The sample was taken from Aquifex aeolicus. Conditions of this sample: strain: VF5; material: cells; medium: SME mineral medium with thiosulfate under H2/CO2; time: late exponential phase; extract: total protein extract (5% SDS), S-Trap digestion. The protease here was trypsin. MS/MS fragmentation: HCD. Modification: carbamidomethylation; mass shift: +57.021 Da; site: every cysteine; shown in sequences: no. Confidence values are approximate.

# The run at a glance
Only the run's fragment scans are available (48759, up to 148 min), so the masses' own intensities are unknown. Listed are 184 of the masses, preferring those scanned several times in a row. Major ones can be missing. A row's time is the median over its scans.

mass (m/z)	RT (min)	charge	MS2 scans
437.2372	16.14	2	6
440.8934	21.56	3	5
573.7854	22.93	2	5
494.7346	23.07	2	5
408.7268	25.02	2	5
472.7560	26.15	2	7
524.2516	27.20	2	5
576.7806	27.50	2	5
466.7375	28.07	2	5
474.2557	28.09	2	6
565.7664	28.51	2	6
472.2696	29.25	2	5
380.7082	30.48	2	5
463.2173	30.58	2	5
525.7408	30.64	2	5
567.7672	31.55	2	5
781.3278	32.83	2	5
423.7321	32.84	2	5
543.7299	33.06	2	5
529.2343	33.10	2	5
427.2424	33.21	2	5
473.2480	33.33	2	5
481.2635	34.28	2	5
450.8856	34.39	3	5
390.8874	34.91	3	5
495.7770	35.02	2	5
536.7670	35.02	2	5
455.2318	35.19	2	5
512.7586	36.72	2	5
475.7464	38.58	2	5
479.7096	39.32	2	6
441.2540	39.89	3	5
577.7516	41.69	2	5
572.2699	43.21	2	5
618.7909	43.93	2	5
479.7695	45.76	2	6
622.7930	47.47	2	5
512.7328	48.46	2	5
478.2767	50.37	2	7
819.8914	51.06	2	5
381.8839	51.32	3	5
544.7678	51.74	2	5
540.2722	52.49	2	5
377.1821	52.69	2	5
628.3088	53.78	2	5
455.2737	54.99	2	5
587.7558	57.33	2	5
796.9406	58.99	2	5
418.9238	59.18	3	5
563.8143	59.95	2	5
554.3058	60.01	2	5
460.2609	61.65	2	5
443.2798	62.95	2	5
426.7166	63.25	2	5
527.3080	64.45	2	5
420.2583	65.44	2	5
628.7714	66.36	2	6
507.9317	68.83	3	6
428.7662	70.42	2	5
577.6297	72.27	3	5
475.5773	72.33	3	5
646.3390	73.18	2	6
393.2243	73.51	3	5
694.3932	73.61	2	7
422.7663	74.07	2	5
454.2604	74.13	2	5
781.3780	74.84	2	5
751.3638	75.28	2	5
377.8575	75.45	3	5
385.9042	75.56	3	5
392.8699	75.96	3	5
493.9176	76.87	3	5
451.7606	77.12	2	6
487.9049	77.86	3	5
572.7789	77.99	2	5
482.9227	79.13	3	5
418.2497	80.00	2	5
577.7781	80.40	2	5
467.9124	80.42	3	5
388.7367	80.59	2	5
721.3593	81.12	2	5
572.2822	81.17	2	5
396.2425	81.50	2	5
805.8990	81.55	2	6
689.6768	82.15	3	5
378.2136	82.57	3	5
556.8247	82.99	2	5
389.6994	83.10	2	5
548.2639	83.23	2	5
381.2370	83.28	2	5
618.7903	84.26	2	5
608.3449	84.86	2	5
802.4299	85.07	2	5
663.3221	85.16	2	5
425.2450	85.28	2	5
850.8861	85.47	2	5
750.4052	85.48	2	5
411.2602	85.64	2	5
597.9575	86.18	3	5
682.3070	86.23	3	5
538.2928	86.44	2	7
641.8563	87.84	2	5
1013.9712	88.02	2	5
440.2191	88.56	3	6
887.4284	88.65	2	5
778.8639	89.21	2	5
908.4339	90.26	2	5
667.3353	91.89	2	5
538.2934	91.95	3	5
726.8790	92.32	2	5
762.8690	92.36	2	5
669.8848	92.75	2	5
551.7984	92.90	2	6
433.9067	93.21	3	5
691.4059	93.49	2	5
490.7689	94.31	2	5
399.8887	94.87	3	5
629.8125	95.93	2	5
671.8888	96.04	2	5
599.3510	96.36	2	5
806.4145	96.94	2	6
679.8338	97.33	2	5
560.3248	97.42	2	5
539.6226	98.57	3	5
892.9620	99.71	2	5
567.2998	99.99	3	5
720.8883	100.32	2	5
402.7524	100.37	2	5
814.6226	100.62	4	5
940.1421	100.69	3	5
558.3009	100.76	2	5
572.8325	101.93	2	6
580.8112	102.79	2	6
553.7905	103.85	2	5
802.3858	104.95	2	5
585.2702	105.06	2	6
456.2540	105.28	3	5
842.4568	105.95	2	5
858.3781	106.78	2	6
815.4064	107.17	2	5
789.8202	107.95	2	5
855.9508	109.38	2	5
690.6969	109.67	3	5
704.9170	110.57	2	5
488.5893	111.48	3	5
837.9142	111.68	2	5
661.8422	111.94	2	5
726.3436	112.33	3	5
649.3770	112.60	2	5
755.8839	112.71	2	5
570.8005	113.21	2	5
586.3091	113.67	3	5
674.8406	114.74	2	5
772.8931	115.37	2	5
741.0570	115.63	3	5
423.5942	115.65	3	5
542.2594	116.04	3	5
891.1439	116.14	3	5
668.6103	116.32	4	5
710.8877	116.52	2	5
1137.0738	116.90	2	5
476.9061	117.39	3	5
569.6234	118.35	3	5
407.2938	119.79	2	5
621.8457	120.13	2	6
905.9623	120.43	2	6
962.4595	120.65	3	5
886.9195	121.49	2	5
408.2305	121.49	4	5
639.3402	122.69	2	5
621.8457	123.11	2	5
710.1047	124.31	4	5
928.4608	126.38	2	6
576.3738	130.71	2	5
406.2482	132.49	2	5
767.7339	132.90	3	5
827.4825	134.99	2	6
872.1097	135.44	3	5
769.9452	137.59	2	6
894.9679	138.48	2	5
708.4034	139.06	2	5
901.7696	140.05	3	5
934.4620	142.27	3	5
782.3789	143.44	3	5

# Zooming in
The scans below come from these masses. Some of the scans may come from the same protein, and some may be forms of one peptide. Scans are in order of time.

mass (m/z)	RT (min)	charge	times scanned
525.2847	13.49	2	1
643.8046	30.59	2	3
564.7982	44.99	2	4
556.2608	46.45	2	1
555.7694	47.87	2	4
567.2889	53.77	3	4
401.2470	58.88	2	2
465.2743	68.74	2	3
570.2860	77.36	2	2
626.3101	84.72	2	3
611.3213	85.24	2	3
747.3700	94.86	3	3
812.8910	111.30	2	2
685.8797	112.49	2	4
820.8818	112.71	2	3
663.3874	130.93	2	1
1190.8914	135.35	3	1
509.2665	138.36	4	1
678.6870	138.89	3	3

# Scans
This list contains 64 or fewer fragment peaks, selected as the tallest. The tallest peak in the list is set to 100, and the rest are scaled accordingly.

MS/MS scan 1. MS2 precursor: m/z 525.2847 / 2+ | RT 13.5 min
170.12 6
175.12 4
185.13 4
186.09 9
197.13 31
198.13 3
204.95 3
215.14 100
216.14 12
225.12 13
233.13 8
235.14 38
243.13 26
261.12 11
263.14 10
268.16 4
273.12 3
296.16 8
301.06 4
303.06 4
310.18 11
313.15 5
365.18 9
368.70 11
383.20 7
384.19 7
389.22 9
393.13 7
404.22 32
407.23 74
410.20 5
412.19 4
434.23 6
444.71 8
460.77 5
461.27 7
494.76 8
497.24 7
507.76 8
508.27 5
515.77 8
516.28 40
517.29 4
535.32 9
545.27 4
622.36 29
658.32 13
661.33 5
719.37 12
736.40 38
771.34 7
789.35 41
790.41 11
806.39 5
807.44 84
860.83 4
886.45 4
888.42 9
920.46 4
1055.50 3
Best match: ELANSKPYK
Posterior probability: 99%
Source protein: Glutamate synthase [NADPH] large chain (gltB, O67512)
Labelled peaks:
170.12 6 unassigned
175.12 4 unassigned
185.13 4 int LA
186.09 9 int AN
197.13 31 unassigned
198.13 3 unassigned
204.95 3 unassigned
215.14 100 a2
216.14 12 int SK
225.12 13 b2-H2O
233.13 8 int PY-CO
235.14 38 unassigned
243.13 26 b2
261.12 11 int PY
263.14 10 unassigned
268.16 4 y4++
273.12 3 int ANS
296.16 8 b3-H2O
301.06 4 unassigned
303.06 4 unassigned
310.18 11 y2
313.15 5 unassigned
365.18 9 unassigned
368.70 11 y6++
383.20 7 unassigned
384.19 7 unassigned
389.22 9 y3-H2O
393.13 7 unassigned
404.22 32 y7++
407.23 74 y3
410.20 5 b4-H2O
412.19 4 unassigned
434.23 6 unassigned
444.71 8 unassigned
460.77 5 y8++
461.27 7 unassigned
494.76 8 unassigned
497.24 7 b5-H2O
507.76 8 unassigned
508.27 5 unassigned
515.77 8 unassigned
516.28 40 parent-H2O++
517.29 4 unassigned
535.32 9 y4
545.27 4 unassigned
622.36 29 y5
658.32 13 unassigned
661.33 5 unassigned
719.37 12 y6-NH3
736.40 38 y6
771.34 7 unassigned
789.35 41 unassigned
790.41 11 y7-NH3
806.39 5 unassigned
807.44 84 y7
860.83 4 unassigned
886.45 4 unassigned
888.42 9 unassigned
920.46 4 unassigned
1055.50 3 unassigned

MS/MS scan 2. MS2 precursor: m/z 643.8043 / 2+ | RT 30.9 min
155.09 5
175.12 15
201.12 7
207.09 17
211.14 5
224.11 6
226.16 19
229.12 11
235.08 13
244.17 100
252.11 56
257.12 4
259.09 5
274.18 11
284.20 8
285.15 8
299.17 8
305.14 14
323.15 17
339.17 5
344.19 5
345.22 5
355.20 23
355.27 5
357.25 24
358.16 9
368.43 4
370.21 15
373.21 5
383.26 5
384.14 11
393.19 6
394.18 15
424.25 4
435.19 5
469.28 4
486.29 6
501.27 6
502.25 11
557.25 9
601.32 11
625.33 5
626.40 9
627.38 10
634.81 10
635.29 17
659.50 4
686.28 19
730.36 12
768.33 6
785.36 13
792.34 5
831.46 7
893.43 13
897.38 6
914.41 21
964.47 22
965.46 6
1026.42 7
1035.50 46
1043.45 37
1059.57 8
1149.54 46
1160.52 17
Best match: HNAAYEVEEPK
Posterior probability: 99%
Source protein: Glutamate synthase [NADPH] large chain (gltB, O67512)
Labelled peaks:
155.09 5 unassigned
175.12 15 unassigned
201.12 7 int EV-CO
207.09 17 unassigned
211.14 5 unassigned
224.11 6 a2
226.16 19 y2-H2O
229.12 11 int EV
235.08 13 b2-NH3
244.17 100 y2
252.11 56 b2
257.12 4 int NAA
259.09 5 int EE
274.18 11 unassigned
284.20 8 unassigned
285.15 8 unassigned
299.17 8 unassigned
305.14 14 b3-H2O
323.15 17 b3
339.17 5 unassigned
344.19 5 unassigned
345.22 5 unassigned
355.20 23 y3-H2O
355.27 5 unassigned
357.25 24 unassigned
358.16 9 int EVE
368.43 4 unassigned
370.21 15 unassigned
373.21 5 y3
383.26 5 unassigned
384.14 11 unassigned
393.19 6 b7++
394.18 15 b4
424.25 4 unassigned
435.19 5 int AAYE
469.28 4 unassigned
486.29 6 unassigned
501.27 6 unassigned
502.25 11 y4
557.25 9 b5
601.32 11 y5
625.33 5 unassigned
626.40 9 unassigned
627.38 10 unassigned
634.81 10 parent-H2O++
635.29 17 parent-NH3++
659.50 4 unassigned
686.28 19 b6
730.36 12 y6
768.33 6 b7-NH3
785.36 13 b7
792.34 5 unassigned
831.46 7 unassigned
893.43 13 y7
897.38 6 b8-NH3
914.41 21 b8
964.47 22 y8
965.46 6 unassigned
1026.42 7 b9-NH3
1035.50 46 y9
1043.45 37 b9
1059.57 8 unassigned
1149.54 46 y10
1160.52 17 unassigned

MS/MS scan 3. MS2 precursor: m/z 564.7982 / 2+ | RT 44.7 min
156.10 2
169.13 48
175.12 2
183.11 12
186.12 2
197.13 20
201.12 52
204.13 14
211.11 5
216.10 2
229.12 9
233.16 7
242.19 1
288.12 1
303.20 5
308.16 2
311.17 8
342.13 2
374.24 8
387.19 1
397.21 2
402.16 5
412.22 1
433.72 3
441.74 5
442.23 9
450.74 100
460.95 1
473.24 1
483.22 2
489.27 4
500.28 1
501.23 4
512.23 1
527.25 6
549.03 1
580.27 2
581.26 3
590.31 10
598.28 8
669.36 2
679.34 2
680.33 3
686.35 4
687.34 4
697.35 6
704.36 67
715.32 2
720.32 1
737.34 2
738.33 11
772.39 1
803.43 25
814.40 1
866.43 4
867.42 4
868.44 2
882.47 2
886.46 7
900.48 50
Best match: EVPVNTDAVGK
Posterior probability: 99%
Source protein: Glutamate synthase [NADPH] large chain (gltB, O67512)
Labelled peaks:
156.10 2 unassigned
169.13 48 int VP-CO
175.12 2 unassigned
183.11 12 unassigned
186.12 2 y2-H2O
197.13 20 int VP
201.12 52 a2
204.13 14 y2
211.11 5 b2-H2O
216.10 2 int NT
229.12 9 b2
233.16 7 unassigned
242.19 1 unassigned
288.12 1 int TDA
303.20 5 y3
308.16 2 b3-H2O
311.17 8 int PVN
342.13 2 unassigned
374.24 8 y4
387.19 1 int TDAV
397.21 2 unassigned
402.16 5 int NTDA
412.22 1 int PVNT
433.72 3 unassigned
441.74 5 y9-H2O++
442.23 9 y9-NH3++
450.74 100 y9++
460.95 1 unassigned
473.24 1 unassigned
483.22 2 unassigned
489.27 4 y5
500.28 1 y10++
501.23 4 unassigned
512.23 1 unassigned
527.25 6 int PVNTD
549.03 1 unassigned
580.27 2 unassigned
581.26 3 unassigned
590.31 10 y6
598.28 8 int PVNTDA
669.36 2 unassigned
679.34 2 unassigned
680.33 3 unassigned
686.35 4 y7-H2O
687.34 4 y7-NH3
697.35 6 unassigned
704.36 67 y7
715.32 2 unassigned
720.32 1 unassigned
737.34 2 b7-H2O
738.33 11 b7-NH3
772.39 1 unassigned
803.43 25 y8
814.40 1 unassigned
866.43 4 unassigned
867.42 4 unassigned
868.44 2 unassigned
882.47 2 y9-H2O
886.46 7 unassigned
900.48 50 y9

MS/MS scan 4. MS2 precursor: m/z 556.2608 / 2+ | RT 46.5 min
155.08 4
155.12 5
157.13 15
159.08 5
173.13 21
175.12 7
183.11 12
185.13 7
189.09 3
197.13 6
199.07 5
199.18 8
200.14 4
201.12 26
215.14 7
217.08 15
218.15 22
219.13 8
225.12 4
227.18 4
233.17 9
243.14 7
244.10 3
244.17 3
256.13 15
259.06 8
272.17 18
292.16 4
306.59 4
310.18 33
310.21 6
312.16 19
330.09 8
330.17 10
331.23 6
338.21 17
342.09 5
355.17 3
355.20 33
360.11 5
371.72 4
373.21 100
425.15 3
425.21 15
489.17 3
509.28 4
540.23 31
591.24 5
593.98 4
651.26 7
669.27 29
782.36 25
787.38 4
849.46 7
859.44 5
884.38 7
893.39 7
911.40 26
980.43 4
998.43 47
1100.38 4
Best match: LSEIEN(+0.98)DYK
Posterior probability: 99%
Source protein: Glutamate synthase [NADPH] large chain (gltB, O67512)
Labelled peaks:
155.08 4 unassigned
155.12 5 unassigned
157.13 15 unassigned
159.08 5 unassigned
173.13 21 a2
175.12 7 unassigned
183.11 12 b2-H2O
185.13 7 unassigned
189.09 3 int SE-CO
197.13 6 unassigned
199.07 5 int SE-H2O
199.18 8 unassigned
200.14 4 unassigned
201.12 26 b2
215.14 7 int EI-CO
217.08 15 int SE
218.15 22 unassigned
219.13 8 unassigned
225.12 4 int EI-H2O
227.18 4 unassigned
233.17 9 unassigned
243.14 7 int EI
244.10 3 unassigned
244.17 3 unassigned
256.13 15 unassigned
259.06 8 unassigned
272.17 18 unassigned
292.16 4 y2-H2O
306.59 4 unassigned
310.18 33 y2
310.21 6 unassigned
312.16 19 b3-H2O
330.09 8 unassigned
330.17 10 b3
331.23 6 unassigned
338.21 17 unassigned
342.09 5 int EN(+0.98)D-H2O
355.17 3 unassigned
355.20 33 unassigned
360.11 5 int EN(+0.98)D
371.72 4 unassigned
373.21 100 unassigned
425.15 3 unassigned
425.21 15 y3
489.17 3 unassigned
509.28 4 unassigned
540.23 31 y4
591.24 5 unassigned
593.98 4 unassigned
651.26 7 y5-H2O
669.27 29 y5
782.36 25 y6
787.38 4 unassigned
849.46 7 unassigned
859.44 5 unassigned
884.38 7 unassigned
893.39 7 y7-H2O
911.40 26 y7
980.43 4 y8-H2O
998.43 47 y8
1100.38 4 unassigned

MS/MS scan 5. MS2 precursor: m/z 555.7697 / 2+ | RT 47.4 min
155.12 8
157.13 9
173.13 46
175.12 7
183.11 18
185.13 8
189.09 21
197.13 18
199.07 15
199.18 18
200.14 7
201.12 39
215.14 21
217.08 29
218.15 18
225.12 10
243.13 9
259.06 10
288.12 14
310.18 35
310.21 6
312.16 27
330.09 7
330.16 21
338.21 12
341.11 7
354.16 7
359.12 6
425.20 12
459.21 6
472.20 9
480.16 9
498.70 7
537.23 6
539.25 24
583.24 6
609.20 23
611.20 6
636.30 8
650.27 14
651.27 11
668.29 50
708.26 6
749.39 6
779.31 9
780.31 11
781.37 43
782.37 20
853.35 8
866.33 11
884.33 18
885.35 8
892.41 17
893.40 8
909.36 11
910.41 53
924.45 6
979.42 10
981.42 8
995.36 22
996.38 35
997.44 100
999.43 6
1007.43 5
Compared with scan 4, the neutral mass is about 0.98 Da lighter. The peaks in common include that scan's b2, b3, y2 and y3. Shifted by that mass: scan 4's y4 to 539.25, y5 to 668.29, y6 to 781.37, y7 to 910.41, y8 to 997.44.
Best match: LSEIENDYK
Posterior probability: 99%
Source protein: Glutamate synthase [NADPH] large chain (gltB, O67512)
Labelled peaks:
155.12 8 unassigned
157.13 9 unassigned
173.13 46 a2
175.12 7 unassigned
183.11 18 b2-H2O
185.13 8 unassigned
189.09 21 int SE-CO
197.13 18 unassigned
199.07 15 int SE-H2O
199.18 18 unassigned
200.14 7 unassigned
201.12 39 b2
215.14 21 int EI-CO
217.08 29 int SE
218.15 18 unassigned
225.12 10 int EI-H2O
243.13 9 int EI
259.06 10 unassigned
288.12 14 unassigned
310.18 35 y2
310.21 6 unassigned
312.16 27 b3-H2O
330.09 7 unassigned
330.16 21 b3
338.21 12 unassigned
341.11 7 int END-H2O
354.16 7 unassigned
359.12 6 int END
425.20 12 y3
459.21 6 int SEIE
472.20 9 int IEND
480.16 9 unassigned
498.70 7 unassigned
537.23 6 unassigned
539.25 24 y4
583.24 6 unassigned
609.20 23 unassigned
611.20 6 unassigned
636.30 8 unassigned
650.27 14 y5-H2O
651.27 11 y5-NH3
668.29 50 y5
708.26 6 unassigned
749.39 6 unassigned
779.31 9 unassigned
780.31 11 unassigned
781.37 43 y6
782.37 20 unassigned
853.35 8 unassigned
866.33 11 unassigned
884.33 18 unassigned
885.35 8 unassigned
892.41 17 y7-H2O
893.40 8 unassigned
909.36 11 unassigned
910.41 53 y7
924.45 6 unassigned
979.42 10 unassigned
981.42 8 unassigned
995.36 22 unassigned
996.38 35 unassigned
997.44 100 y8
999.43 6 unassigned
1007.43 5 unassigned

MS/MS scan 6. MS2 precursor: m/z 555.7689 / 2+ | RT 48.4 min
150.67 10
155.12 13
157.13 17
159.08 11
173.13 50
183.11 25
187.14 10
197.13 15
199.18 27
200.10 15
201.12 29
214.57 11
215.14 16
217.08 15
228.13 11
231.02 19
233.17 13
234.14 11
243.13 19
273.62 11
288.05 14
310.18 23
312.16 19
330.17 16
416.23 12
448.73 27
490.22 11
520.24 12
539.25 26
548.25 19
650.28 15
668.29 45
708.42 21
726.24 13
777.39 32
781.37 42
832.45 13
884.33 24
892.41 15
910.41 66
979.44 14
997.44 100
The same precursor as scan 5. The peaks in common include that scan's b2, b3, y2, y4, y5, y6, y7 and y8.
Best match: LSEIENDYK
Posterior probability: 99%
Source protein: Glutamate synthase [NADPH] large chain (gltB, O67512)
Labelled peaks:
150.67 10 unassigned
155.12 13 unassigned
157.13 17 unassigned
159.08 11 unassigned
173.13 50 a2
183.11 25 b2-H2O
187.14 10 unassigned
197.13 15 unassigned
199.18 27 unassigned
200.10 15 unassigned
201.12 29 b2
214.57 11 unassigned
215.14 16 int EI-CO
217.08 15 int SE
228.13 11 unassigned
231.02 19 unassigned
233.17 13 unassigned
234.14 11 unassigned
243.13 19 int EI
273.62 11 unassigned
288.05 14 unassigned
310.18 23 y2
312.16 19 b3-H2O
330.17 16 b3
416.23 12 unassigned
448.73 27 unassigned
490.22 11 y8-H2O++
520.24 12 unassigned
539.25 26 y4
548.25 19 unassigned
650.28 15 y5-H2O
668.29 45 y5
708.42 21 unassigned
726.24 13 unassigned
777.39 32 unassigned
781.37 42 y6
832.45 13 unassigned
884.33 24 unassigned
892.41 15 unassigned
910.41 66 y7
979.44 14 y8-H2O
997.44 100 y8

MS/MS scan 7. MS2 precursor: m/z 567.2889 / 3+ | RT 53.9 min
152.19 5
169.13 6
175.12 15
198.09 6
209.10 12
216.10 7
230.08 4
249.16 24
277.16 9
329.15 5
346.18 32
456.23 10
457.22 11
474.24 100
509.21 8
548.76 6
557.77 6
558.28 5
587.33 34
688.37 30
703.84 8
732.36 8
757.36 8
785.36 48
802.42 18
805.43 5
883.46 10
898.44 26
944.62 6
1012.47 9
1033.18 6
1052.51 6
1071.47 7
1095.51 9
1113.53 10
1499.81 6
Best match: YLAHNGEINTIQGNR
Posterior probability: 99%
Source protein: Glutamate synthase [NADPH] large chain (gltB, O67512)
Labelled peaks:
152.19 5 unassigned
169.13 6 unassigned
175.12 15 y1
198.09 6 int NT-H2O
209.10 12 int AH
216.10 7 int NT
230.08 4 unassigned
249.16 24 a2
277.16 9 b2
329.15 5 unassigned
346.18 32 y3
456.23 10 y4-H2O
457.22 11 y4-NH3
474.24 100 y4
509.21 8 unassigned
548.76 6 unassigned
557.77 6 unassigned
558.28 5 unassigned
587.33 34 y5
688.37 30 y6
703.84 8 y13-NH3++
732.36 8 unassigned
757.36 8 a7
785.36 48 b7
802.42 18 y7
805.43 5 unassigned
883.46 10 unassigned
898.44 26 b8
944.62 6 unassigned
1012.47 9 unassigned
1033.18 6 unassigned
1052.51 6 unassigned
1071.47 7 unassigned
1095.51 9 b10-H2O
1113.53 10 b10
1499.81 6 unassigned

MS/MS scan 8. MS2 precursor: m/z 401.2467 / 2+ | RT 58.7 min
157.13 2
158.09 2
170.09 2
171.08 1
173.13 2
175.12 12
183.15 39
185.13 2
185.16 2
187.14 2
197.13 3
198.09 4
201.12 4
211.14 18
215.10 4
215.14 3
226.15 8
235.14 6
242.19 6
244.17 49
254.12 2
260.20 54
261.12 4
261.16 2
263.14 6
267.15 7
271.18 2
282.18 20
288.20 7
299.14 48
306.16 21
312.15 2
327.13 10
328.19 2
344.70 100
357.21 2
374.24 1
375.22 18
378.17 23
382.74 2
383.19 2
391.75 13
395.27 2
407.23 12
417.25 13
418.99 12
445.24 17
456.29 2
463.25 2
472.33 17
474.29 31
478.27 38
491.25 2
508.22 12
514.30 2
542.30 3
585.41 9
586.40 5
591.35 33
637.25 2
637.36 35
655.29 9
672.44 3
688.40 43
Best match: IPIAYPK
Posterior probability: 99%
Source protein: Glutamate synthase [NADPH] large chain (gltB, O67512)
Labelled peaks:
157.13 2 int IA-CO
158.09 2 unassigned
170.09 2 unassigned
171.08 1 unassigned
173.13 2 unassigned
175.12 12 unassigned
183.15 39 a2
185.13 2 int IA
185.16 2 unassigned
187.14 2 unassigned
197.13 3 unassigned
198.09 4 unassigned
201.12 4 unassigned
211.14 18 b2
215.10 4 unassigned
215.14 3 unassigned
226.15 8 y2-H2O
235.14 6 unassigned
242.19 6 unassigned
244.17 49 y2
254.12 2 unassigned
260.20 54 unassigned
261.12 4 int YP
261.16 2 unassigned
263.14 6 unassigned
267.15 7 unassigned
271.18 2 unassigned
282.18 20 int PIA
288.20 7 unassigned
299.14 48 unassigned
306.16 21 unassigned
312.15 2 unassigned
327.13 10 unassigned
328.19 2 unassigned
344.70 100 y6++
357.21 2 unassigned
374.24 1 unassigned
375.22 18 unassigned
378.17 23 unassigned
382.74 2 unassigned
383.19 2 unassigned
391.75 13 unassigned
395.27 2 b4
407.23 12 y3
417.25 13 unassigned
418.99 12 unassigned
445.24 17 int PIAY
456.29 2 unassigned
463.25 2 unassigned
472.33 17 unassigned
474.29 31 unassigned
478.27 38 y4
491.25 2 unassigned
508.22 12 unassigned
514.30 2 unassigned
542.30 3 int PIAYP
585.41 9 unassigned
586.40 5 unassigned
591.35 33 y5
637.25 2 unassigned
637.36 35 unassigned
655.29 9 unassigned
672.44 3 unassigned
688.40 43 y6

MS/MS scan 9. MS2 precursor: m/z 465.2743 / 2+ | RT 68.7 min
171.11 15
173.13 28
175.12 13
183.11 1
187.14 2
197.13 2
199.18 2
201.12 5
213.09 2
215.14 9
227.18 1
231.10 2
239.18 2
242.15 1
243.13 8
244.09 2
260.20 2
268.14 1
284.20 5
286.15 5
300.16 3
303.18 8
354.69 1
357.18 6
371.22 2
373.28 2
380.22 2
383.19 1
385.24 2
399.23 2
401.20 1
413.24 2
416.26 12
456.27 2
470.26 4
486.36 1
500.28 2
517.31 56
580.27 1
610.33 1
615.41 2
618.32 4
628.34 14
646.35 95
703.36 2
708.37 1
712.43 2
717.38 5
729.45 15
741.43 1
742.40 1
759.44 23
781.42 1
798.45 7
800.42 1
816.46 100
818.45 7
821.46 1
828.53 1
Best match: LGIETLQR
Posterior probability: 99%
Source protein: Glutamate synthase [NADPH] large chain (gltB, O67512)
Labelled peaks:
171.11 15 b2
173.13 28 unassigned
175.12 13 y1
183.11 1 unassigned
187.14 2 int TL-CO
197.13 2 int TL-H2O
199.18 2 unassigned
201.12 5 unassigned
213.09 2 int ET-H2O
215.14 9 int TL
227.18 1 unassigned
231.10 2 int ET
239.18 2 unassigned
242.15 1 int LQ
243.13 8 int IE
244.09 2 unassigned
260.20 2 unassigned
268.14 1 unassigned
284.20 5 b3
286.15 5 y2-NH3
300.16 3 int GIE
303.18 8 y2
354.69 1 unassigned
357.18 6 unassigned
371.22 2 y6-H2O++
373.28 2 unassigned
380.22 2 y6++
383.19 1 unassigned
385.24 2 a4
399.23 2 y3-NH3
401.20 1 int GIET
413.24 2 b4
416.26 12 y3
456.27 2 parent-H2O++
470.26 4 unassigned
486.36 1 unassigned
500.28 2 y4-NH3
517.31 56 y4
580.27 1 unassigned
610.33 1 unassigned
615.41 2 unassigned
618.32 4 unassigned
628.34 14 y5-H2O
646.35 95 y5
703.36 2 unassigned
708.37 1 unassigned
712.43 2 unassigned
717.38 5 unassigned
729.45 15 unassigned
741.43 1 y6-H2O
742.40 1 unassigned
759.44 23 y6
781.42 1 unassigned
798.45 7 y7-H2O
800.42 1 unassigned
816.46 100 y7
818.45 7 unassigned
821.46 1 unassigned
828.53 1 unassigned
Looks chimeric with: TVNELLIK (2+, m/z 465.29): b2 201.12, y2 260.20, y3 373.28, y4 486.36, y5 615.41, y6 729.45

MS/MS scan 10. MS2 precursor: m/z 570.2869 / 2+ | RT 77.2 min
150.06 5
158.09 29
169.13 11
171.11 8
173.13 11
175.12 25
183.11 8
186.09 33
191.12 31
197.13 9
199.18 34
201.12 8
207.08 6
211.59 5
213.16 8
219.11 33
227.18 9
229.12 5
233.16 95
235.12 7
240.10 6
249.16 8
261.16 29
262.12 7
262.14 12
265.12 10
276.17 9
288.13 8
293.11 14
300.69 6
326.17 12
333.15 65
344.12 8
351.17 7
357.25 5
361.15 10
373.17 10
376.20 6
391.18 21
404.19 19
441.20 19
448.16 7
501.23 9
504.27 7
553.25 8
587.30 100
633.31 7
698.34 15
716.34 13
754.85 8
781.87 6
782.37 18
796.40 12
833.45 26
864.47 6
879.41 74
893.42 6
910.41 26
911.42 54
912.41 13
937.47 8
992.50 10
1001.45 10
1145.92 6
Best match: FLYEPVEDK
Posterior probability: 99%
Source protein: Glutamate synthase [NADPH] large chain (gltB, O67512)
Labelled peaks:
150.06 5 unassigned
158.09 29 unassigned
169.13 11 unassigned
171.11 8 unassigned
173.13 11 unassigned
175.12 25 unassigned
183.11 8 unassigned
186.09 33 unassigned
191.12 31 unassigned
197.13 9 unassigned
199.18 34 unassigned
201.12 8 unassigned
207.08 6 unassigned
211.59 5 unassigned
213.16 8 unassigned
219.11 33 unassigned
227.18 9 unassigned
229.12 5 unassigned
233.16 95 a2
235.12 7 unassigned
240.10 6 unassigned
249.16 8 unassigned
261.16 29 b2
262.12 7 unassigned
262.14 12 y2
265.12 10 unassigned
276.17 9 unassigned
288.13 8 unassigned
293.11 14 unassigned
300.69 6 unassigned
326.17 12 int EPV
333.15 65 unassigned
344.12 8 unassigned
351.17 7 unassigned
357.25 5 unassigned
361.15 10 unassigned
373.17 10 y3-H2O
376.20 6 unassigned
391.18 21 y3
404.19 19 unassigned
441.20 19 int PVED
448.16 7 unassigned
501.23 9 unassigned
504.27 7 unassigned
553.25 8 unassigned
587.30 100 y5
633.31 7 unassigned
698.34 15 y6-H2O
716.34 13 y6
754.85 8 unassigned
781.87 6 unassigned
782.37 18 unassigned
796.40 12 unassigned
833.45 26 unassigned
864.47 6 unassigned
879.41 74 y7
893.42 6 unassigned
910.41 26 unassigned
911.42 54 unassigned
912.41 13 unassigned
937.47 8 unassigned
992.50 10 y8
1001.45 10 unassigned
1145.92 6 unassigned

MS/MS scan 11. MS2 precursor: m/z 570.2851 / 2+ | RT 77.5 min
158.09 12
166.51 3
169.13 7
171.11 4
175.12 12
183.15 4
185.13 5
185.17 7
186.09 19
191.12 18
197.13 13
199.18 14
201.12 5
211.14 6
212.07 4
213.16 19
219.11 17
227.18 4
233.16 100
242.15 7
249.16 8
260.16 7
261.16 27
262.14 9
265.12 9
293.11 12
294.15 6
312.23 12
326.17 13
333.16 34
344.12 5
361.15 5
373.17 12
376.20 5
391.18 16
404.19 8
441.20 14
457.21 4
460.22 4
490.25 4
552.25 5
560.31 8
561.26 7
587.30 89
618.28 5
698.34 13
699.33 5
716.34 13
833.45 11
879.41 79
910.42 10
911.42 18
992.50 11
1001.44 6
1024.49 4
The same precursor as scan 10 and at about the same time. The peaks in common include that scan's b2, y2, y3, y5, y6, y7 and y8.
Best match: FLYEPVEDK
Posterior probability: 99%
Source protein: Glutamate synthase [NADPH] large chain (gltB, O67512)
Labelled peaks:
158.09 12 unassigned
166.51 3 unassigned
169.13 7 int PV-CO
171.11 4 unassigned
175.12 12 unassigned
183.15 4 unassigned
185.13 5 unassigned
185.17 7 unassigned
186.09 19 unassigned
191.12 18 unassigned
197.13 13 int PV
199.18 14 unassigned
201.12 5 unassigned
211.14 6 unassigned
212.07 4 unassigned
213.16 19 unassigned
219.11 17 unassigned
227.18 4 unassigned
233.16 100 a2
242.15 7 unassigned
249.16 8 unassigned
260.16 7 unassigned
261.16 27 b2
262.14 9 y2
265.12 9 int YE-CO
293.11 12 int YE
294.15 6 y5++
312.23 12 unassigned
326.17 13 int EPV
333.16 34 unassigned
344.12 5 unassigned
361.15 5 unassigned
373.17 12 y3-H2O
376.20 5 unassigned
391.18 16 y3
404.19 8 unassigned
441.20 14 int PVED
457.21 4 unassigned
460.22 4 unassigned
490.25 4 y4
552.25 5 unassigned
560.31 8 unassigned
561.26 7 unassigned
587.30 89 y5
618.28 5 unassigned
698.34 13 y6-H2O
699.33 5 unassigned
716.34 13 y6
833.45 11 unassigned
879.41 79 y7
910.42 10 unassigned
911.42 18 unassigned
992.50 11 y8
1001.44 6 unassigned
1024.49 4 unassigned

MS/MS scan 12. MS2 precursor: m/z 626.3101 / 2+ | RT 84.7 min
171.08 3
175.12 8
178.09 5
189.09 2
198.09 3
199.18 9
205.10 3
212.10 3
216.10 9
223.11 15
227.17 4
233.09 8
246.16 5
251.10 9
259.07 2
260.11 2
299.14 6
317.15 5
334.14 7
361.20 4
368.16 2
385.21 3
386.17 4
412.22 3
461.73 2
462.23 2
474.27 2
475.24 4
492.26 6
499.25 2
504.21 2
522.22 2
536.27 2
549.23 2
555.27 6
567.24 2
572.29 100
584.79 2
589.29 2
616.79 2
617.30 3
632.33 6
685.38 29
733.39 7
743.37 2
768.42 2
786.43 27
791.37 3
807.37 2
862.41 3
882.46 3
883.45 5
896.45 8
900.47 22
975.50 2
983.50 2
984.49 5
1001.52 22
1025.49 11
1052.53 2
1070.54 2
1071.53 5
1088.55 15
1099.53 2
Best match: YSTNTLPNWR
Posterior probability: 99%
Source protein: Glutamate synthase [NADPH] large chain (gltB, O67512)
Labelled peaks:
171.08 3 int ST-H2O
175.12 8 y1
178.09 5 unassigned
189.09 2 int ST
198.09 3 int TN-H2O
199.18 9 unassigned
205.10 3 unassigned
212.10 3 int PN
216.10 9 int TN
223.11 15 a2
227.17 4 unassigned
233.09 8 b2-H2O
246.16 5 unassigned
251.10 9 b2
259.07 2 unassigned
260.11 2 unassigned
299.14 6 int TNT-H2O
317.15 5 int TNT
334.14 7 b3-H2O
361.20 4 y2
368.16 2 unassigned
385.21 3 unassigned
386.17 4 unassigned
412.22 3 unassigned
461.73 2 unassigned
462.23 2 unassigned
474.27 2 unassigned
475.24 4 y3
492.26 6 y8-H2O++
499.25 2 unassigned
504.21 2 unassigned
522.22 2 unassigned
536.27 2 y9-NH3++
549.23 2 b5-H2O
555.27 6 y4-NH3
567.24 2 b5
572.29 100 y4
584.79 2 unassigned
589.29 2 unassigned
616.79 2 unassigned
617.30 3 unassigned
632.33 6 unassigned
685.38 29 y5
733.39 7 unassigned
743.37 2 unassigned
768.42 2 y6-H2O
786.43 27 y6
791.37 3 unassigned
807.37 2 unassigned
862.41 3 unassigned
882.46 3 y7-H2O
883.45 5 y7-NH3
896.45 8 unassigned
900.47 22 y7
975.50 2 unassigned
983.50 2 y8-H2O
984.49 5 y8-NH3
1001.52 22 y8
1025.49 11 unassigned
1052.53 2 unassigned
1070.54 2 y9-H2O
1071.53 5 unassigned
1088.55 15 y9
1099.53 2 unassigned
Looks chimeric with: QM(+15.99)LAAMDIDAR (2+, m/z 625.80): y2 246.16, y4 474.27, y5 589.29, y7 791.37, y8 862.41, y9 975.50

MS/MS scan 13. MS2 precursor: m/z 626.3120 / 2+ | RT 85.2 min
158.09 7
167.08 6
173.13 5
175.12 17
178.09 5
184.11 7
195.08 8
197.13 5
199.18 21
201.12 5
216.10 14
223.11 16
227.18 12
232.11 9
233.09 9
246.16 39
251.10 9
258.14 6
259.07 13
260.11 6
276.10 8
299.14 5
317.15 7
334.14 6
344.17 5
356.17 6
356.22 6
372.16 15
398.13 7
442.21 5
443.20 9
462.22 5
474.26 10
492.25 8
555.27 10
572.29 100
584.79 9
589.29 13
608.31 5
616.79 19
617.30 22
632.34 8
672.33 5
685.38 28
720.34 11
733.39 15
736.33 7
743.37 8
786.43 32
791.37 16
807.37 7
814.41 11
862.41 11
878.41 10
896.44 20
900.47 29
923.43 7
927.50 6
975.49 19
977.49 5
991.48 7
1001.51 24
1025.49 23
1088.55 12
The same precursor as scan 12 and at about the same time. The peaks in common include that scan's b2, y1, y4, y5, y6, y7, y8 and y9.
Best match: YSTNTLPNWR
Posterior probability: 99%
Source protein: Glutamate synthase [NADPH] large chain (gltB, O67512)
Labelled peaks:
158.09 7 y1-NH3
167.08 6 unassigned
173.13 5 unassigned
175.12 17 y1
178.09 5 unassigned
184.11 7 unassigned
195.08 8 unassigned
197.13 5 unassigned
199.18 21 unassigned
201.12 5 unassigned
216.10 14 int TN
223.11 16 a2
227.18 12 unassigned
232.11 9 unassigned
233.09 9 b2-H2O
246.16 39 unassigned
251.10 9 b2
258.14 6 unassigned
259.07 13 unassigned
260.11 6 unassigned
276.10 8 unassigned
299.14 5 int TNT-H2O
317.15 7 int TNT
334.14 6 b3-H2O
344.17 5 unassigned
356.17 6 unassigned
356.22 6 unassigned
372.16 15 unassigned
398.13 7 unassigned
442.21 5 unassigned
443.20 9 unassigned
462.22 5 unassigned
474.26 10 unassigned
492.25 8 y8-H2O++
555.27 10 y4-NH3
572.29 100 y4
584.79 9 unassigned
589.29 13 unassigned
608.31 5 unassigned
616.79 19 unassigned
617.30 22 unassigned
632.34 8 unassigned
672.33 5 unassigned
685.38 28 y5
720.34 11 unassigned
733.39 15 unassigned
736.33 7 unassigned
743.37 8 unassigned
786.43 32 y6
791.37 16 unassigned
807.37 7 unassigned
814.41 11 unassigned
862.41 11 unassigned
878.41 10 unassigned
896.44 20 unassigned
900.47 29 y7
923.43 7 unassigned
927.50 6 unassigned
975.49 19 unassigned
977.49 5 unassigned
991.48 7 unassigned
1001.51 24 y8
1025.49 23 unassigned
1088.55 12 y9
Looks chimeric with: QM(+15.99)LAAMDIDAR (2+, m/z 625.80): y2 246.16, b2 276.10, y4 474.26, y5 589.29, y6 720.34, y7 791.37, y8 862.41, y9 975.49

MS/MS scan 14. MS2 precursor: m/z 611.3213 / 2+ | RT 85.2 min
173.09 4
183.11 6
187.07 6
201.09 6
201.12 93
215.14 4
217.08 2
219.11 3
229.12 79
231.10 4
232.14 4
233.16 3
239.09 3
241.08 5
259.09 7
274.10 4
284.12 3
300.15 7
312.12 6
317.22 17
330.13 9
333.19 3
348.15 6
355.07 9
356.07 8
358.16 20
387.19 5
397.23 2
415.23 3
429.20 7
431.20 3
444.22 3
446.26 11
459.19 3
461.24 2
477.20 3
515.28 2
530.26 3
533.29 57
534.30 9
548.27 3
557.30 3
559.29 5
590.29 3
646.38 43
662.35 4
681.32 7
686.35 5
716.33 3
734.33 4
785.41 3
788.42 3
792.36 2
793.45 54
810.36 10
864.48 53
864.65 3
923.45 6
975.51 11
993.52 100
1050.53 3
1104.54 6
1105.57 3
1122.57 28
Best match: VEEAFISEGIK
Posterior probability: 99%
Source protein: Glutamate synthase [NADPH] large chain (gltB, O67512)
Labelled peaks:
173.09 4 int EA-CO
183.11 6 unassigned
187.07 6 int EG
201.09 6 int EA
201.12 93 a2
215.14 4 unassigned
217.08 2 int SE
219.11 3 int AF
229.12 79 b2
231.10 4 int EE-CO
232.14 4 unassigned
233.16 3 unassigned
239.09 3 unassigned
241.08 5 int EE-H2O
259.09 7 int EE
274.10 4 int SEG
284.12 3 unassigned
300.15 7 int EGI
312.12 6 int EEA-H2O
317.22 17 y3
330.13 9 int EEA
333.19 3 unassigned
348.15 6 int EAF
355.07 9 unassigned
356.07 8 unassigned
358.16 20 b3
387.19 5 int ISEG
397.23 2 y7++
415.23 3 unassigned
429.20 7 b4
431.20 3 unassigned
444.22 3 unassigned
446.26 11 y4
459.19 3 unassigned
461.24 2 int EAFI
477.20 3 int EEAF
515.28 2 y5-H2O
530.26 3 unassigned
533.29 57 y5
534.30 9 unassigned
548.27 3 unassigned
557.30 3 unassigned
559.29 5 unassigned
590.29 3 unassigned
646.38 43 y6
662.35 4 unassigned
681.32 7 unassigned
686.35 5 unassigned
716.33 3 unassigned
734.33 4 unassigned
785.41 3 unassigned
788.42 3 unassigned
792.36 2 unassigned
793.45 54 y7
810.36 10 unassigned
864.48 53 y8
864.65 3 unassigned
923.45 6 unassigned
975.51 11 y9-H2O
993.52 100 y9
1050.53 3 unassigned
1104.54 6 unassigned
1105.57 3 unassigned
1122.57 28 y10
Looks chimeric with: GGITQHIGASQVELPDGR (3+, m/z 612.32): y2 232.14, y4 444.22, y5 557.30, y6 686.35, b11 1050.53

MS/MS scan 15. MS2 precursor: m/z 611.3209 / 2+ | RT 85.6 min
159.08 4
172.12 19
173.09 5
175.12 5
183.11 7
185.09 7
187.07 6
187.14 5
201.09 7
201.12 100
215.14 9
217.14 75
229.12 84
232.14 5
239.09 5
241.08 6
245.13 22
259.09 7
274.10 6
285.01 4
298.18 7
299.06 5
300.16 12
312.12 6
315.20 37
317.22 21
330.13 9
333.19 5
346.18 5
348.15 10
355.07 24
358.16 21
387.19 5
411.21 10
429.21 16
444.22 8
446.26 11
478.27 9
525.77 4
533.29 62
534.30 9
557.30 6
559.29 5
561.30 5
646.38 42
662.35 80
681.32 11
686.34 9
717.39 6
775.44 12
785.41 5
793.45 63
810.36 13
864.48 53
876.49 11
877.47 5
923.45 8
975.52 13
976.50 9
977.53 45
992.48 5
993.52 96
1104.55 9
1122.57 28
The same precursor as scan 14 and at about the same time. Shared peaks include scan 14's y3, y4, y5, y6, y7, y8, y9 and y10.
Best match: VEEAFISEGIK
Posterior probability: 99%
Source protein: Glutamate synthase [NADPH] large chain (gltB, O67512)
Labelled peaks:
159.08 4 int EG-CO
172.12 19 unassigned
173.09 5 int EA-CO
175.12 5 unassigned
183.11 7 unassigned
185.09 7 unassigned
187.07 6 int EG
187.14 5 unassigned
201.09 7 int EA
201.12 100 a2
215.14 9 unassigned
217.14 75 unassigned
229.12 84 b2
232.14 5 unassigned
239.09 5 unassigned
241.08 6 int EE-H2O
245.13 22 unassigned
259.09 7 int EE
274.10 6 int SEG
285.01 4 unassigned
298.18 7 unassigned
299.06 5 unassigned
300.16 12 int EGI
312.12 6 int EEA-H2O
315.20 37 unassigned
317.22 21 y3
330.13 9 int EEA
333.19 5 unassigned
346.18 5 unassigned
348.15 10 int EAF
355.07 24 unassigned
358.16 21 b3
387.19 5 int ISEG
411.21 10 unassigned
429.21 16 unassigned
444.22 8 unassigned
446.26 11 y4
478.27 9 unassigned
525.77 4 unassigned
533.29 62 y5
534.30 9 unassigned
557.30 6 unassigned
559.29 5 unassigned
561.30 5 unassigned
646.38 42 y6
662.35 80 unassigned
681.32 11 unassigned
686.34 9 unassigned
717.39 6 unassigned
775.44 12 y7-H2O
785.41 5 unassigned
793.45 63 y7
810.36 13 unassigned
864.48 53 y8
876.49 11 unassigned
877.47 5 unassigned
923.45 8 unassigned
975.52 13 y9-H2O
976.50 9 y9-NH3
977.53 45 unassigned
992.48 5 unassigned
993.52 96 y9
1104.55 9 y10-H2O
1122.57 28 y10

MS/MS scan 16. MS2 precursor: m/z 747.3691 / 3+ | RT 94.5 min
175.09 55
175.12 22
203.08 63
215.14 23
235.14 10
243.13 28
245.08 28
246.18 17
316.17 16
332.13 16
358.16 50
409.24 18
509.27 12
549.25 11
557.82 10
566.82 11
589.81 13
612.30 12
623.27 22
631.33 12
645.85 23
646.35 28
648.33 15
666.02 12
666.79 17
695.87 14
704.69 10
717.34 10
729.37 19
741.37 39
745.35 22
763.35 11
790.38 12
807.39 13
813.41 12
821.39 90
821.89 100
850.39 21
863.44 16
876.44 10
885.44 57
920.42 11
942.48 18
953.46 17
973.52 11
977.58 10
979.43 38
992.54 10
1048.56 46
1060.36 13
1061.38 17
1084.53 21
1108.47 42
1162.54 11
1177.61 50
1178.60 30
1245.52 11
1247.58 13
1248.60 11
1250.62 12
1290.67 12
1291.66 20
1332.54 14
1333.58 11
Best match: EDLIKPLVSHEESDSASLDR
Posterior probability: 90%
Source protein: Glutamate synthase [NADPH] large chain (gltB, O67512)
Labelled peaks:
175.09 55 unassigned
175.12 22 y1
203.08 63 unassigned
215.14 23 unassigned
235.14 10 unassigned
243.13 28 unassigned
245.08 28 b2
246.18 17 unassigned
316.17 16 unassigned
332.13 16 unassigned
358.16 50 b3
409.24 18 unassigned
509.27 12 unassigned
549.25 11 unassigned
557.82 10 b10-H2O++
566.82 11 b10++
589.81 13 unassigned
612.30 12 unassigned
623.27 22 y11++
631.33 12 b11++
645.85 23 unassigned
646.35 28 unassigned
648.33 15 y6
666.02 12 y18+++
666.79 17 y12++
695.87 14 b12++
704.69 10 unassigned
717.34 10 unassigned
729.37 19 unassigned
741.37 39 parent-H2O+++
745.35 22 y7-H2O
763.35 11 y7
790.38 12 unassigned
807.39 13 unassigned
813.41 12 unassigned
821.39 90 y15++
821.89 100 y15++ iso1
850.39 21 y8
863.44 16 unassigned
876.44 10 y16-H2O++
885.44 57 y16++
920.42 11 unassigned
942.48 18 unassigned
953.46 17 unassigned
973.52 11 unassigned
977.58 10 unassigned
979.43 38 y9
992.54 10 unassigned
1048.56 46 unassigned
1060.36 13 unassigned
1061.38 17 unassigned
1084.53 21 unassigned
1108.47 42 y10
1162.54 11 unassigned
1177.61 50 unassigned
1178.60 30 unassigned
1245.52 11 y11
1247.58 13 unassigned
1248.60 11 unassigned
1250.62 12 unassigned
1290.67 12 unassigned
1291.66 20 unassigned
1332.54 14 y12
1333.58 11 unassigned
Looks chimeric with: AMIEGKDPLEYVK (2+, m/z 746.89): b2 203.08, y2 246.18, b3 316.17, y3 409.24, y7 863.44, y9 1048.56, b10 1084.53, y10 1177.61

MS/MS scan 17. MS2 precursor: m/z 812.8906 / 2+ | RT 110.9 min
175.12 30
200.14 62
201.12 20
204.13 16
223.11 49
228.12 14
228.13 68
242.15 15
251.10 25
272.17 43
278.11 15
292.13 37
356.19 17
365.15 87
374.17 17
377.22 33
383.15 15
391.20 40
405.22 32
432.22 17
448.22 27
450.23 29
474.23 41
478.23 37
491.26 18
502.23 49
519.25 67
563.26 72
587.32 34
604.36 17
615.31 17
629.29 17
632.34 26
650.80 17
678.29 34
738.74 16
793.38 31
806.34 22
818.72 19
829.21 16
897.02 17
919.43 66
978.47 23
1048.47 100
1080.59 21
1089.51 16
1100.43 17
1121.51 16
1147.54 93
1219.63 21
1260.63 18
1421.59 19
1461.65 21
Best match: SYNIVELQDMAGER
Posterior probability: 90%
Source protein: Glutamate synthase [NADPH] large chain (gltB, O67512)
Labelled peaks:
175.12 30 y1
200.14 62 unassigned
201.12 20 unassigned
204.13 16 unassigned
223.11 49 a2
228.12 14 unassigned
228.13 68 unassigned
242.15 15 unassigned
251.10 25 b2
272.17 43 unassigned
278.11 15 unassigned
292.13 37 unassigned
356.19 17 unassigned
365.15 87 b3
374.17 17 unassigned
377.22 33 unassigned
383.15 15 unassigned
391.20 40 int YNI
405.22 32 unassigned
432.22 17 y4
448.22 27 unassigned
450.23 29 a4
474.23 41 unassigned
478.23 37 b4
491.26 18 unassigned
502.23 49 unassigned
519.25 67 unassigned
563.26 72 y5
587.32 34 unassigned
604.36 17 unassigned
615.31 17 unassigned
629.29 17 unassigned
632.34 26 unassigned
650.80 17 unassigned
678.29 34 y6
738.74 16 unassigned
793.38 31 unassigned
806.34 22 y7
818.72 19 unassigned
829.21 16 unassigned
897.02 17 unassigned
919.43 66 y8
978.47 23 unassigned
1048.47 100 y9
1080.59 21 unassigned
1089.51 16 unassigned
1100.43 17 unassigned
1121.51 16 unassigned
1147.54 93 y10
1219.63 21 unassigned
1260.63 18 y11
1421.59 19 unassigned
1461.65 21 unassigned

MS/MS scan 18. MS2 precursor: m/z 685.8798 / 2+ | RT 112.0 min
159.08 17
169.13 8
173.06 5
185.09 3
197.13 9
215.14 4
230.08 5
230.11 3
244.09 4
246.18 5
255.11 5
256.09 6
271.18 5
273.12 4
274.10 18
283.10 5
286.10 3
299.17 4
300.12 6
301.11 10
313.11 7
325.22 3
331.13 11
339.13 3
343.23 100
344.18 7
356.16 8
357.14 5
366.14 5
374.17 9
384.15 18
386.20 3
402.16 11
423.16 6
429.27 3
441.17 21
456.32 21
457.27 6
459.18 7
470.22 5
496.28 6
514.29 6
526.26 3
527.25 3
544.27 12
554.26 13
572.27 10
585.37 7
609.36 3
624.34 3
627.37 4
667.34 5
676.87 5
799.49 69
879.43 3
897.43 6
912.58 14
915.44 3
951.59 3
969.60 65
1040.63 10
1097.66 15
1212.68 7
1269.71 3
Best match: TGDGAGILTEIPVK
Posterior probability: 99%
Source protein: Glutamate synthase [NADPH] large chain (gltB, O67512)
Labelled peaks:
159.08 17 b2
169.13 8 int PV-CO
173.06 5 int GD
185.09 3 unassigned
197.13 9 int PV
215.14 4 int LT
230.08 5 int GDG
230.11 3 unassigned
244.09 4 int DGA
246.18 5 y2
255.11 5 unassigned
256.09 6 b3-H2O
271.18 5 unassigned
273.12 4 unassigned
274.10 18 b3
283.10 5 unassigned
286.10 3 unassigned
299.17 4 int GAGI
300.12 6 unassigned
301.11 10 int GDGA
313.11 7 b4-H2O
325.22 3 y3-H2O
331.13 11 b4
339.13 3 unassigned
343.23 100 y3
344.18 7 int LTE
356.16 8 unassigned
357.14 5 unassigned
366.14 5 unassigned
374.17 9 a5
384.15 18 b5-H2O
386.20 3 unassigned
402.16 11 b5
423.16 6 unassigned
429.27 3 unassigned
441.17 21 b6-H2O
456.32 21 y4
457.27 6 int ILTE
459.18 7 b6
470.22 5 unassigned
496.28 6 unassigned
514.29 6 unassigned
526.26 3 unassigned
527.25 3 unassigned
544.27 12 a7
554.26 13 b7-H2O
572.27 10 b7
585.37 7 y5
609.36 3 unassigned
624.34 3 unassigned
627.37 4 unassigned
667.34 5 b8-H2O
676.87 5 parent-H2O++
799.49 69 y7
879.43 3 unassigned
897.43 6 b10-H2O
912.58 14 y8
915.44 3 b10
951.59 3 y9-H2O
969.60 65 y9
1040.63 10 y10
1097.66 15 y11
1212.68 7 y12
1269.71 3 y13

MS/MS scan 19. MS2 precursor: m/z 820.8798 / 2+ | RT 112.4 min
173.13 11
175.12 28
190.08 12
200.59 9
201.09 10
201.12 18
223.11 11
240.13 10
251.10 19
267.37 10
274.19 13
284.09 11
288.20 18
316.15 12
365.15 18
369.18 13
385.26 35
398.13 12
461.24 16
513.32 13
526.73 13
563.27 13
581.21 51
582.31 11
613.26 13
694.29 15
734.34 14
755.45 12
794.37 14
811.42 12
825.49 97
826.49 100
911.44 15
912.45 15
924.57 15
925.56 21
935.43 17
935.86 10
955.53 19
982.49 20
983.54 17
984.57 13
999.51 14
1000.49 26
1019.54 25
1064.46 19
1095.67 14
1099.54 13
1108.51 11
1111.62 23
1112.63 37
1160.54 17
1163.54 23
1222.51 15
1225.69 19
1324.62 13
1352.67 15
Against scan 17, the neutral mass is about 15.98 Da heavier. Recurring here: that scan's b2, b3 and y1. Shifted by that mass: that scan's y8 to 935.43, y9 to 1064.46, y10 to 1163.54.
Best match: SYNIVELQDM(+15.99)AGER
Posterior probability: 90%
Source protein: Glutamate synthase [NADPH] large chain (gltB, O67512)
Labelled peaks:
173.13 11 unassigned
175.12 28 y1
190.08 12 unassigned
200.59 9 unassigned
201.09 10 unassigned
201.12 18 unassigned
223.11 11 a2
240.13 10 unassigned
251.10 19 b2
267.37 10 unassigned
274.19 13 unassigned
284.09 11 unassigned
288.20 18 unassigned
316.15 12 unassigned
365.15 18 b3
369.18 13 unassigned
385.26 35 unassigned
398.13 12 unassigned
461.24 16 unassigned
513.32 13 unassigned
526.73 13 unassigned
563.27 13 unassigned
581.21 51 unassigned
582.31 11 unassigned
613.26 13 unassigned
694.29 15 y6
734.34 14 unassigned
755.45 12 unassigned
794.37 14 unassigned
811.42 12 unassigned
825.49 97 unassigned
826.49 100 unassigned
911.44 15 unassigned
912.45 15 unassigned
924.57 15 unassigned
925.56 21 unassigned
935.43 17 y8
935.86 10 unassigned
955.53 19 unassigned
982.49 20 unassigned
983.54 17 unassigned
984.57 13 unassigned
999.51 14 unassigned
1000.49 26 unassigned
1019.54 25 unassigned
1064.46 19 y9
1095.67 14 unassigned
1099.54 13 y10-CH4SO
1108.51 11 unassigned
1111.62 23 unassigned
1112.63 37 unassigned
1160.54 17 unassigned
1163.54 23 y10
1222.51 15 unassigned
1225.69 19 unassigned
1324.62 13 unassigned
1352.67 15 unassigned

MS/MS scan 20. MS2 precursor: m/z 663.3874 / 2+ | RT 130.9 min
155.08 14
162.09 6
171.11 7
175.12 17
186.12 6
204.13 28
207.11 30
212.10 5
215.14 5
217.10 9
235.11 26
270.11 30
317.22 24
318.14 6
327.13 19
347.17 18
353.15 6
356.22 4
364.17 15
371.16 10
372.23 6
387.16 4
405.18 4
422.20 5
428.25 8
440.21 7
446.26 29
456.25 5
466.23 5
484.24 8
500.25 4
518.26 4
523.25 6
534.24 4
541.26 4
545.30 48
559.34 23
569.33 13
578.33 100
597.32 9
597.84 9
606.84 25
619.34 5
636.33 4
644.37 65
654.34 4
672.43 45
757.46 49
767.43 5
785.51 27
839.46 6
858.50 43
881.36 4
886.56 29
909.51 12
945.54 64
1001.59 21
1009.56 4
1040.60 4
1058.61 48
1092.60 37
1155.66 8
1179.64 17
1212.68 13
Best match: LGPGDTILIELGK
Posterior probability: 99%
Source protein: Glutamate synthase [NADPH] large chain (gltB, O67512)
Labelled peaks:
155.08 14 int GP
162.09 6 unassigned
171.11 7 b2
175.12 17 unassigned
186.12 6 y2-H2O
204.13 28 y2
207.11 30 unassigned
212.10 5 int GPG
215.14 5 int TI
217.10 9 unassigned
235.11 26 unassigned
270.11 30 int PGD
317.22 24 y3
318.14 6 unassigned
327.13 19 int GPGD
347.17 18 unassigned
353.15 6 unassigned
356.22 4 int LIE
364.17 15 unassigned
371.16 10 int PGDT
372.23 6 unassigned
387.16 4 unassigned
405.18 4 unassigned
422.20 5 b5-H2O
428.25 8 y4-H2O
440.21 7 b5
446.26 29 y4
456.25 5 unassigned
466.23 5 unassigned
484.24 8 int PGDTI
500.25 4 unassigned
518.26 4 unassigned
523.25 6 b6-H2O
534.24 4 unassigned
541.26 4 b6
545.30 48 unassigned
559.34 23 y5
569.33 13 y11-H2O++
578.33 100 y11++
597.32 9 int PGDTIL
597.84 9 y12-H2O++
606.84 25 y12++
619.34 5 unassigned
636.33 4 b7-H2O
644.37 65 unassigned
654.34 4 unassigned
672.43 45 y6
757.46 49 unassigned
767.43 5 b8
785.51 27 y7
839.46 6 unassigned
858.50 43 unassigned
881.36 4 unassigned
886.56 29 y8
909.51 12 unassigned
945.54 64 unassigned
1001.59 21 y9
1009.56 4 b10
1040.60 4 y10-H2O
1058.61 48 y10
1092.60 37 unassigned
1155.66 8 y11
1179.64 17 unassigned
1212.68 13 y12
Looks chimeric with: FSFSTLVVVGDR (2+, m/z 663.86): y1 175.12, b2 235.11, y3 347.17, y5 545.30, y6 644.37, y7 757.46, y8 858.50, y9 945.54, y10 1092.60, y11 1179.64

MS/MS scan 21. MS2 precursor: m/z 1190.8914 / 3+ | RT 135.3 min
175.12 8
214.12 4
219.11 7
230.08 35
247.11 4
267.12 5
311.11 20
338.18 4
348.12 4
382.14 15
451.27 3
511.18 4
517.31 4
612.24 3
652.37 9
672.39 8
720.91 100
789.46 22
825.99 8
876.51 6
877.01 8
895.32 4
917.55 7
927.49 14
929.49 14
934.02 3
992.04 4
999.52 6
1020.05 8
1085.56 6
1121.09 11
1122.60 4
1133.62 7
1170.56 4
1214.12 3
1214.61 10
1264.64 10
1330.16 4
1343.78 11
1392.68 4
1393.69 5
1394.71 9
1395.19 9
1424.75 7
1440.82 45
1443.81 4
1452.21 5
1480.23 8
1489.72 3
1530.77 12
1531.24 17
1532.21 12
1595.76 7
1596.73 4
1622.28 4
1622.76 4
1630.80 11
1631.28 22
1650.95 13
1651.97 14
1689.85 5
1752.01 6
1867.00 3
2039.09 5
Best match: YM(+15.99)AETGNEMTWAMGDDTPLPPLSEKPQLLYR
Posterior probability: 99%
Source protein: Glutamate synthase [NADPH] large chain (gltB, O67512)
Labelled peaks:
175.12 8 y1
214.12 4 unassigned
219.11 7 unassigned
230.08 35 unassigned
247.11 4 b2-CH4SO
267.12 5 unassigned
311.11 20 b2
338.18 4 y2
348.12 4 int M(+15.99)AE
382.14 15 b3
451.27 3 y3
511.18 4 b4
517.31 4 unassigned
612.24 3 b5
652.37 9 int PPLSEK
672.39 8 y11++
720.91 100 y12++
789.46 22 y6
825.99 8 y14++
876.51 6 y15++
877.01 8 y15++ iso1
895.32 4 b8-NH3
917.55 7 y7
927.49 14 unassigned
929.49 14 unassigned
934.02 3 y16++
992.04 4 unassigned
999.52 6 unassigned
1020.05 8 y18++
1085.56 6 y19++
1121.09 11 y20++
1122.60 4 unassigned
1133.62 7 y9
1170.56 4 unassigned
1214.12 3 y21++
1214.61 10 unassigned
1264.64 10 y22++
1330.16 4 y23++
1343.78 11 y11
1392.68 4 unassigned
1393.69 5 unassigned
1394.71 9 y24++
1395.19 9 unassigned
1424.75 7 unassigned
1440.82 45 y12
1443.81 4 unassigned
1452.21 5 unassigned
1480.23 8 y26++
1489.72 3 unassigned
1530.77 12 y27++
1531.24 17 unassigned
1532.21 12 unassigned
1595.76 7 unassigned
1596.73 4 unassigned
1622.28 4 y29-NH3++
1622.76 4 unassigned
1630.80 11 y29++
1631.28 22 unassigned
1650.95 13 y14
1651.97 14 unassigned
1689.85 5 unassigned
1752.01 6 y15
1867.00 3 y16
2039.09 5 y18

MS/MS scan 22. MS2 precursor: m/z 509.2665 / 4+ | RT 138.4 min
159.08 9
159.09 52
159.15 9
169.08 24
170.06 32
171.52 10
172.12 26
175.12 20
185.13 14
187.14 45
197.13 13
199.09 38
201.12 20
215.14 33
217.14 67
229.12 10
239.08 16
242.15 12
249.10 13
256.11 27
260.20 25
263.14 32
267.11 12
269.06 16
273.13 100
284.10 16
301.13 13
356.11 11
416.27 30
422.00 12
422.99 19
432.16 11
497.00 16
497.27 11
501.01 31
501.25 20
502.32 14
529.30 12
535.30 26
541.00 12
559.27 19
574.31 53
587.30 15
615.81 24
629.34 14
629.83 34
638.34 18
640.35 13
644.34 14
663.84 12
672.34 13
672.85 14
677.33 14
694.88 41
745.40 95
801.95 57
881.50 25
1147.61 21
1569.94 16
Best match: NWMLTLQHELEHEILK
Posterior probability: 99%
Source protein: Glutamate synthase [NADPH] large chain (gltB, O67512)
Labelled peaks:
159.08 9 unassigned
159.09 52 W immonium
159.15 9 unassigned
169.08 24 unassigned
170.06 32 unassigned
171.52 10 unassigned
172.12 26 unassigned
175.12 20 unassigned
185.13 14 unassigned
187.14 45 y3++
197.13 13 int LT-H2O
199.09 38 unassigned
201.12 20 unassigned
215.14 33 int LT
217.14 67 unassigned
229.12 10 unassigned
239.08 16 unassigned
242.15 12 int LQ
249.10 13 int HE-H2O
256.11 27 unassigned
260.20 25 y2
263.14 32 unassigned
267.11 12 int HE
269.06 16 unassigned
273.13 100 a2
284.10 16 b2-NH3
301.13 13 b2
356.11 11 unassigned
416.27 30 unassigned
422.00 12 unassigned
422.99 19 unassigned
432.16 11 unassigned
497.00 16 unassigned
497.27 11 y12+++
501.01 31 unassigned
501.25 20 unassigned
502.32 14 y4
529.30 12 unassigned
535.30 26 unassigned
541.00 12 unassigned
559.27 19 unassigned
574.31 53 y9++
587.30 15 unassigned
615.81 24 unassigned
629.34 14 y10-H2O++
629.83 34 y10-NH3++
638.34 18 y10++
640.35 13 unassigned
644.34 14 unassigned
663.84 12 unassigned
672.34 13 unassigned
672.85 14 unassigned
677.33 14 unassigned
694.88 41 y11++
745.40 95 y12++
801.95 57 y13++
881.50 25 y7
1147.61 21 y9
1569.94 16 unassigned

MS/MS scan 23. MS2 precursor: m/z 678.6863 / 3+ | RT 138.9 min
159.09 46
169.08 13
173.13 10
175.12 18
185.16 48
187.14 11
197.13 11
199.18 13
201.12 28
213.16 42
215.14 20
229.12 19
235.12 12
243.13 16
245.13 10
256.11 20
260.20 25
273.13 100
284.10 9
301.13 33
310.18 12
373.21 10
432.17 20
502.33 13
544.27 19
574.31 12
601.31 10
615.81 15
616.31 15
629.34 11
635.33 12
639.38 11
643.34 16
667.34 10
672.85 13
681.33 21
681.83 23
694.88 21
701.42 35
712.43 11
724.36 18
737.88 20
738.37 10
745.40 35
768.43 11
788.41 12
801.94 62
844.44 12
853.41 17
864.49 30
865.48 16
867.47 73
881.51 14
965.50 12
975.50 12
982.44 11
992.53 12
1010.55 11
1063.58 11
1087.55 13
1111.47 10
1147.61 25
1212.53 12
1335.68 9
The same neutral mass as scan 22, in a different charge state. The peaks in common include scan 22's y3++, y4, y7, y9, y9++, y11++, y12++ and y13++.
Best match: NWMLTLQHELEHEILK
Posterior probability: 99%
Source protein: Glutamate synthase [NADPH] large chain (gltB, O67512)
Labelled peaks:
159.09 46 W immonium
169.08 13 unassigned
173.13 10 unassigned
175.12 18 unassigned
185.16 48 unassigned
187.14 11 y3++
197.13 11 int LT-H2O
199.18 13 unassigned
201.12 28 unassigned
213.16 42 unassigned
215.14 20 int LT
229.12 19 unassigned
235.12 12 unassigned
243.13 16 int EL
245.13 10 int ML
256.11 20 unassigned
260.20 25 y2
273.13 100 a2
284.10 9 b2-NH3
301.13 33 b2
310.18 12 unassigned
373.21 10 unassigned
432.17 20 b3
502.33 13 y4
544.27 19 unassigned
574.31 12 y9++
601.31 10 unassigned
615.81 15 unassigned
616.31 15 unassigned
629.34 11 y10-H2O++
635.33 12 unassigned
639.38 11 y5
643.34 16 unassigned
667.34 10 unassigned
672.85 13 unassigned
681.33 21 unassigned
681.83 23 unassigned
694.88 21 y11++
701.42 35 unassigned
712.43 11 unassigned
724.36 18 unassigned
737.88 20 unassigned
738.37 10 unassigned
745.40 35 y12++
768.43 11 y6
788.41 12 unassigned
801.94 62 y13++
844.44 12 unassigned
853.41 17 unassigned
864.49 30 y7-NH3
865.48 16 unassigned
867.47 73 y14++
881.51 14 y7
965.50 12 unassigned
975.50 12 unassigned
982.44 11 unassigned
992.53 12 y8-H2O
1010.55 11 y8
1063.58 11 unassigned
1087.55 13 unassigned
1111.47 10 unassigned
1147.61 25 y9
1212.53 12 unassigned
1335.68 9 unassigned

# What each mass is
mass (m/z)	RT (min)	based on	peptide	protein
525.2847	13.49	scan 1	ELANSKPYK	gltB
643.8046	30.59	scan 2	HNAAYEVEEPK	gltB
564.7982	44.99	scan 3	EVPVNTDAVGK	gltB
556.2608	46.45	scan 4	LSEIEN(+0.98)DYK	gltB
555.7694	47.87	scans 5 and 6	LSEIENDYK	gltB
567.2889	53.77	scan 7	YLAHNGEINTIQGNR	gltB
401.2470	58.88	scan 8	IPIAYPK	gltB
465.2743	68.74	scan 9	LGIETLQR	gltB
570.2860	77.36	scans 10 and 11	FLYEPVEDK	gltB
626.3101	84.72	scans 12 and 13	YSTNTLPNWR	gltB
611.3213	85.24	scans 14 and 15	VEEAFISEGIK	gltB
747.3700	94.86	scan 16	EDLIKPLVSHEESDSASLDR	gltB
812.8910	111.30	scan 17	SYNIVELQDMAGER	gltB
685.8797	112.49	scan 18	TGDGAGILTEIPVK	gltB
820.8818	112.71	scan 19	SYNIVELQDM(+15.99)AGER	gltB
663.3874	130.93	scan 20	LGPGDTILIELGK	gltB
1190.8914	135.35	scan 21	YM(+15.99)AETGNEMTWAMGDDTPLPPLSEKPQLLYR	gltB
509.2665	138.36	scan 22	NWMLTLQHELEHEILK	gltB
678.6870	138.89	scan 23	NWMLTLQHELEHEILK	gltB

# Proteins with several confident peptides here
- Scans 1, 2, 3, 4, 5, 6, 7, 8, 9, 10, 11, 12, 13, 14, 15, 16, 17, 18, 19, 20, 21, 22 and 23: 16 peptides of Glutamate synthase [NADPH] large chain (gltB, O67512). These scans cover residues 47-60, 85-104, 110-120, 207-216, 223-253, 256-275, 381-393, 405-413, 423-431, 461-491, 563-569, 572-585, 606-613 and 783-793 of its 1493 residues.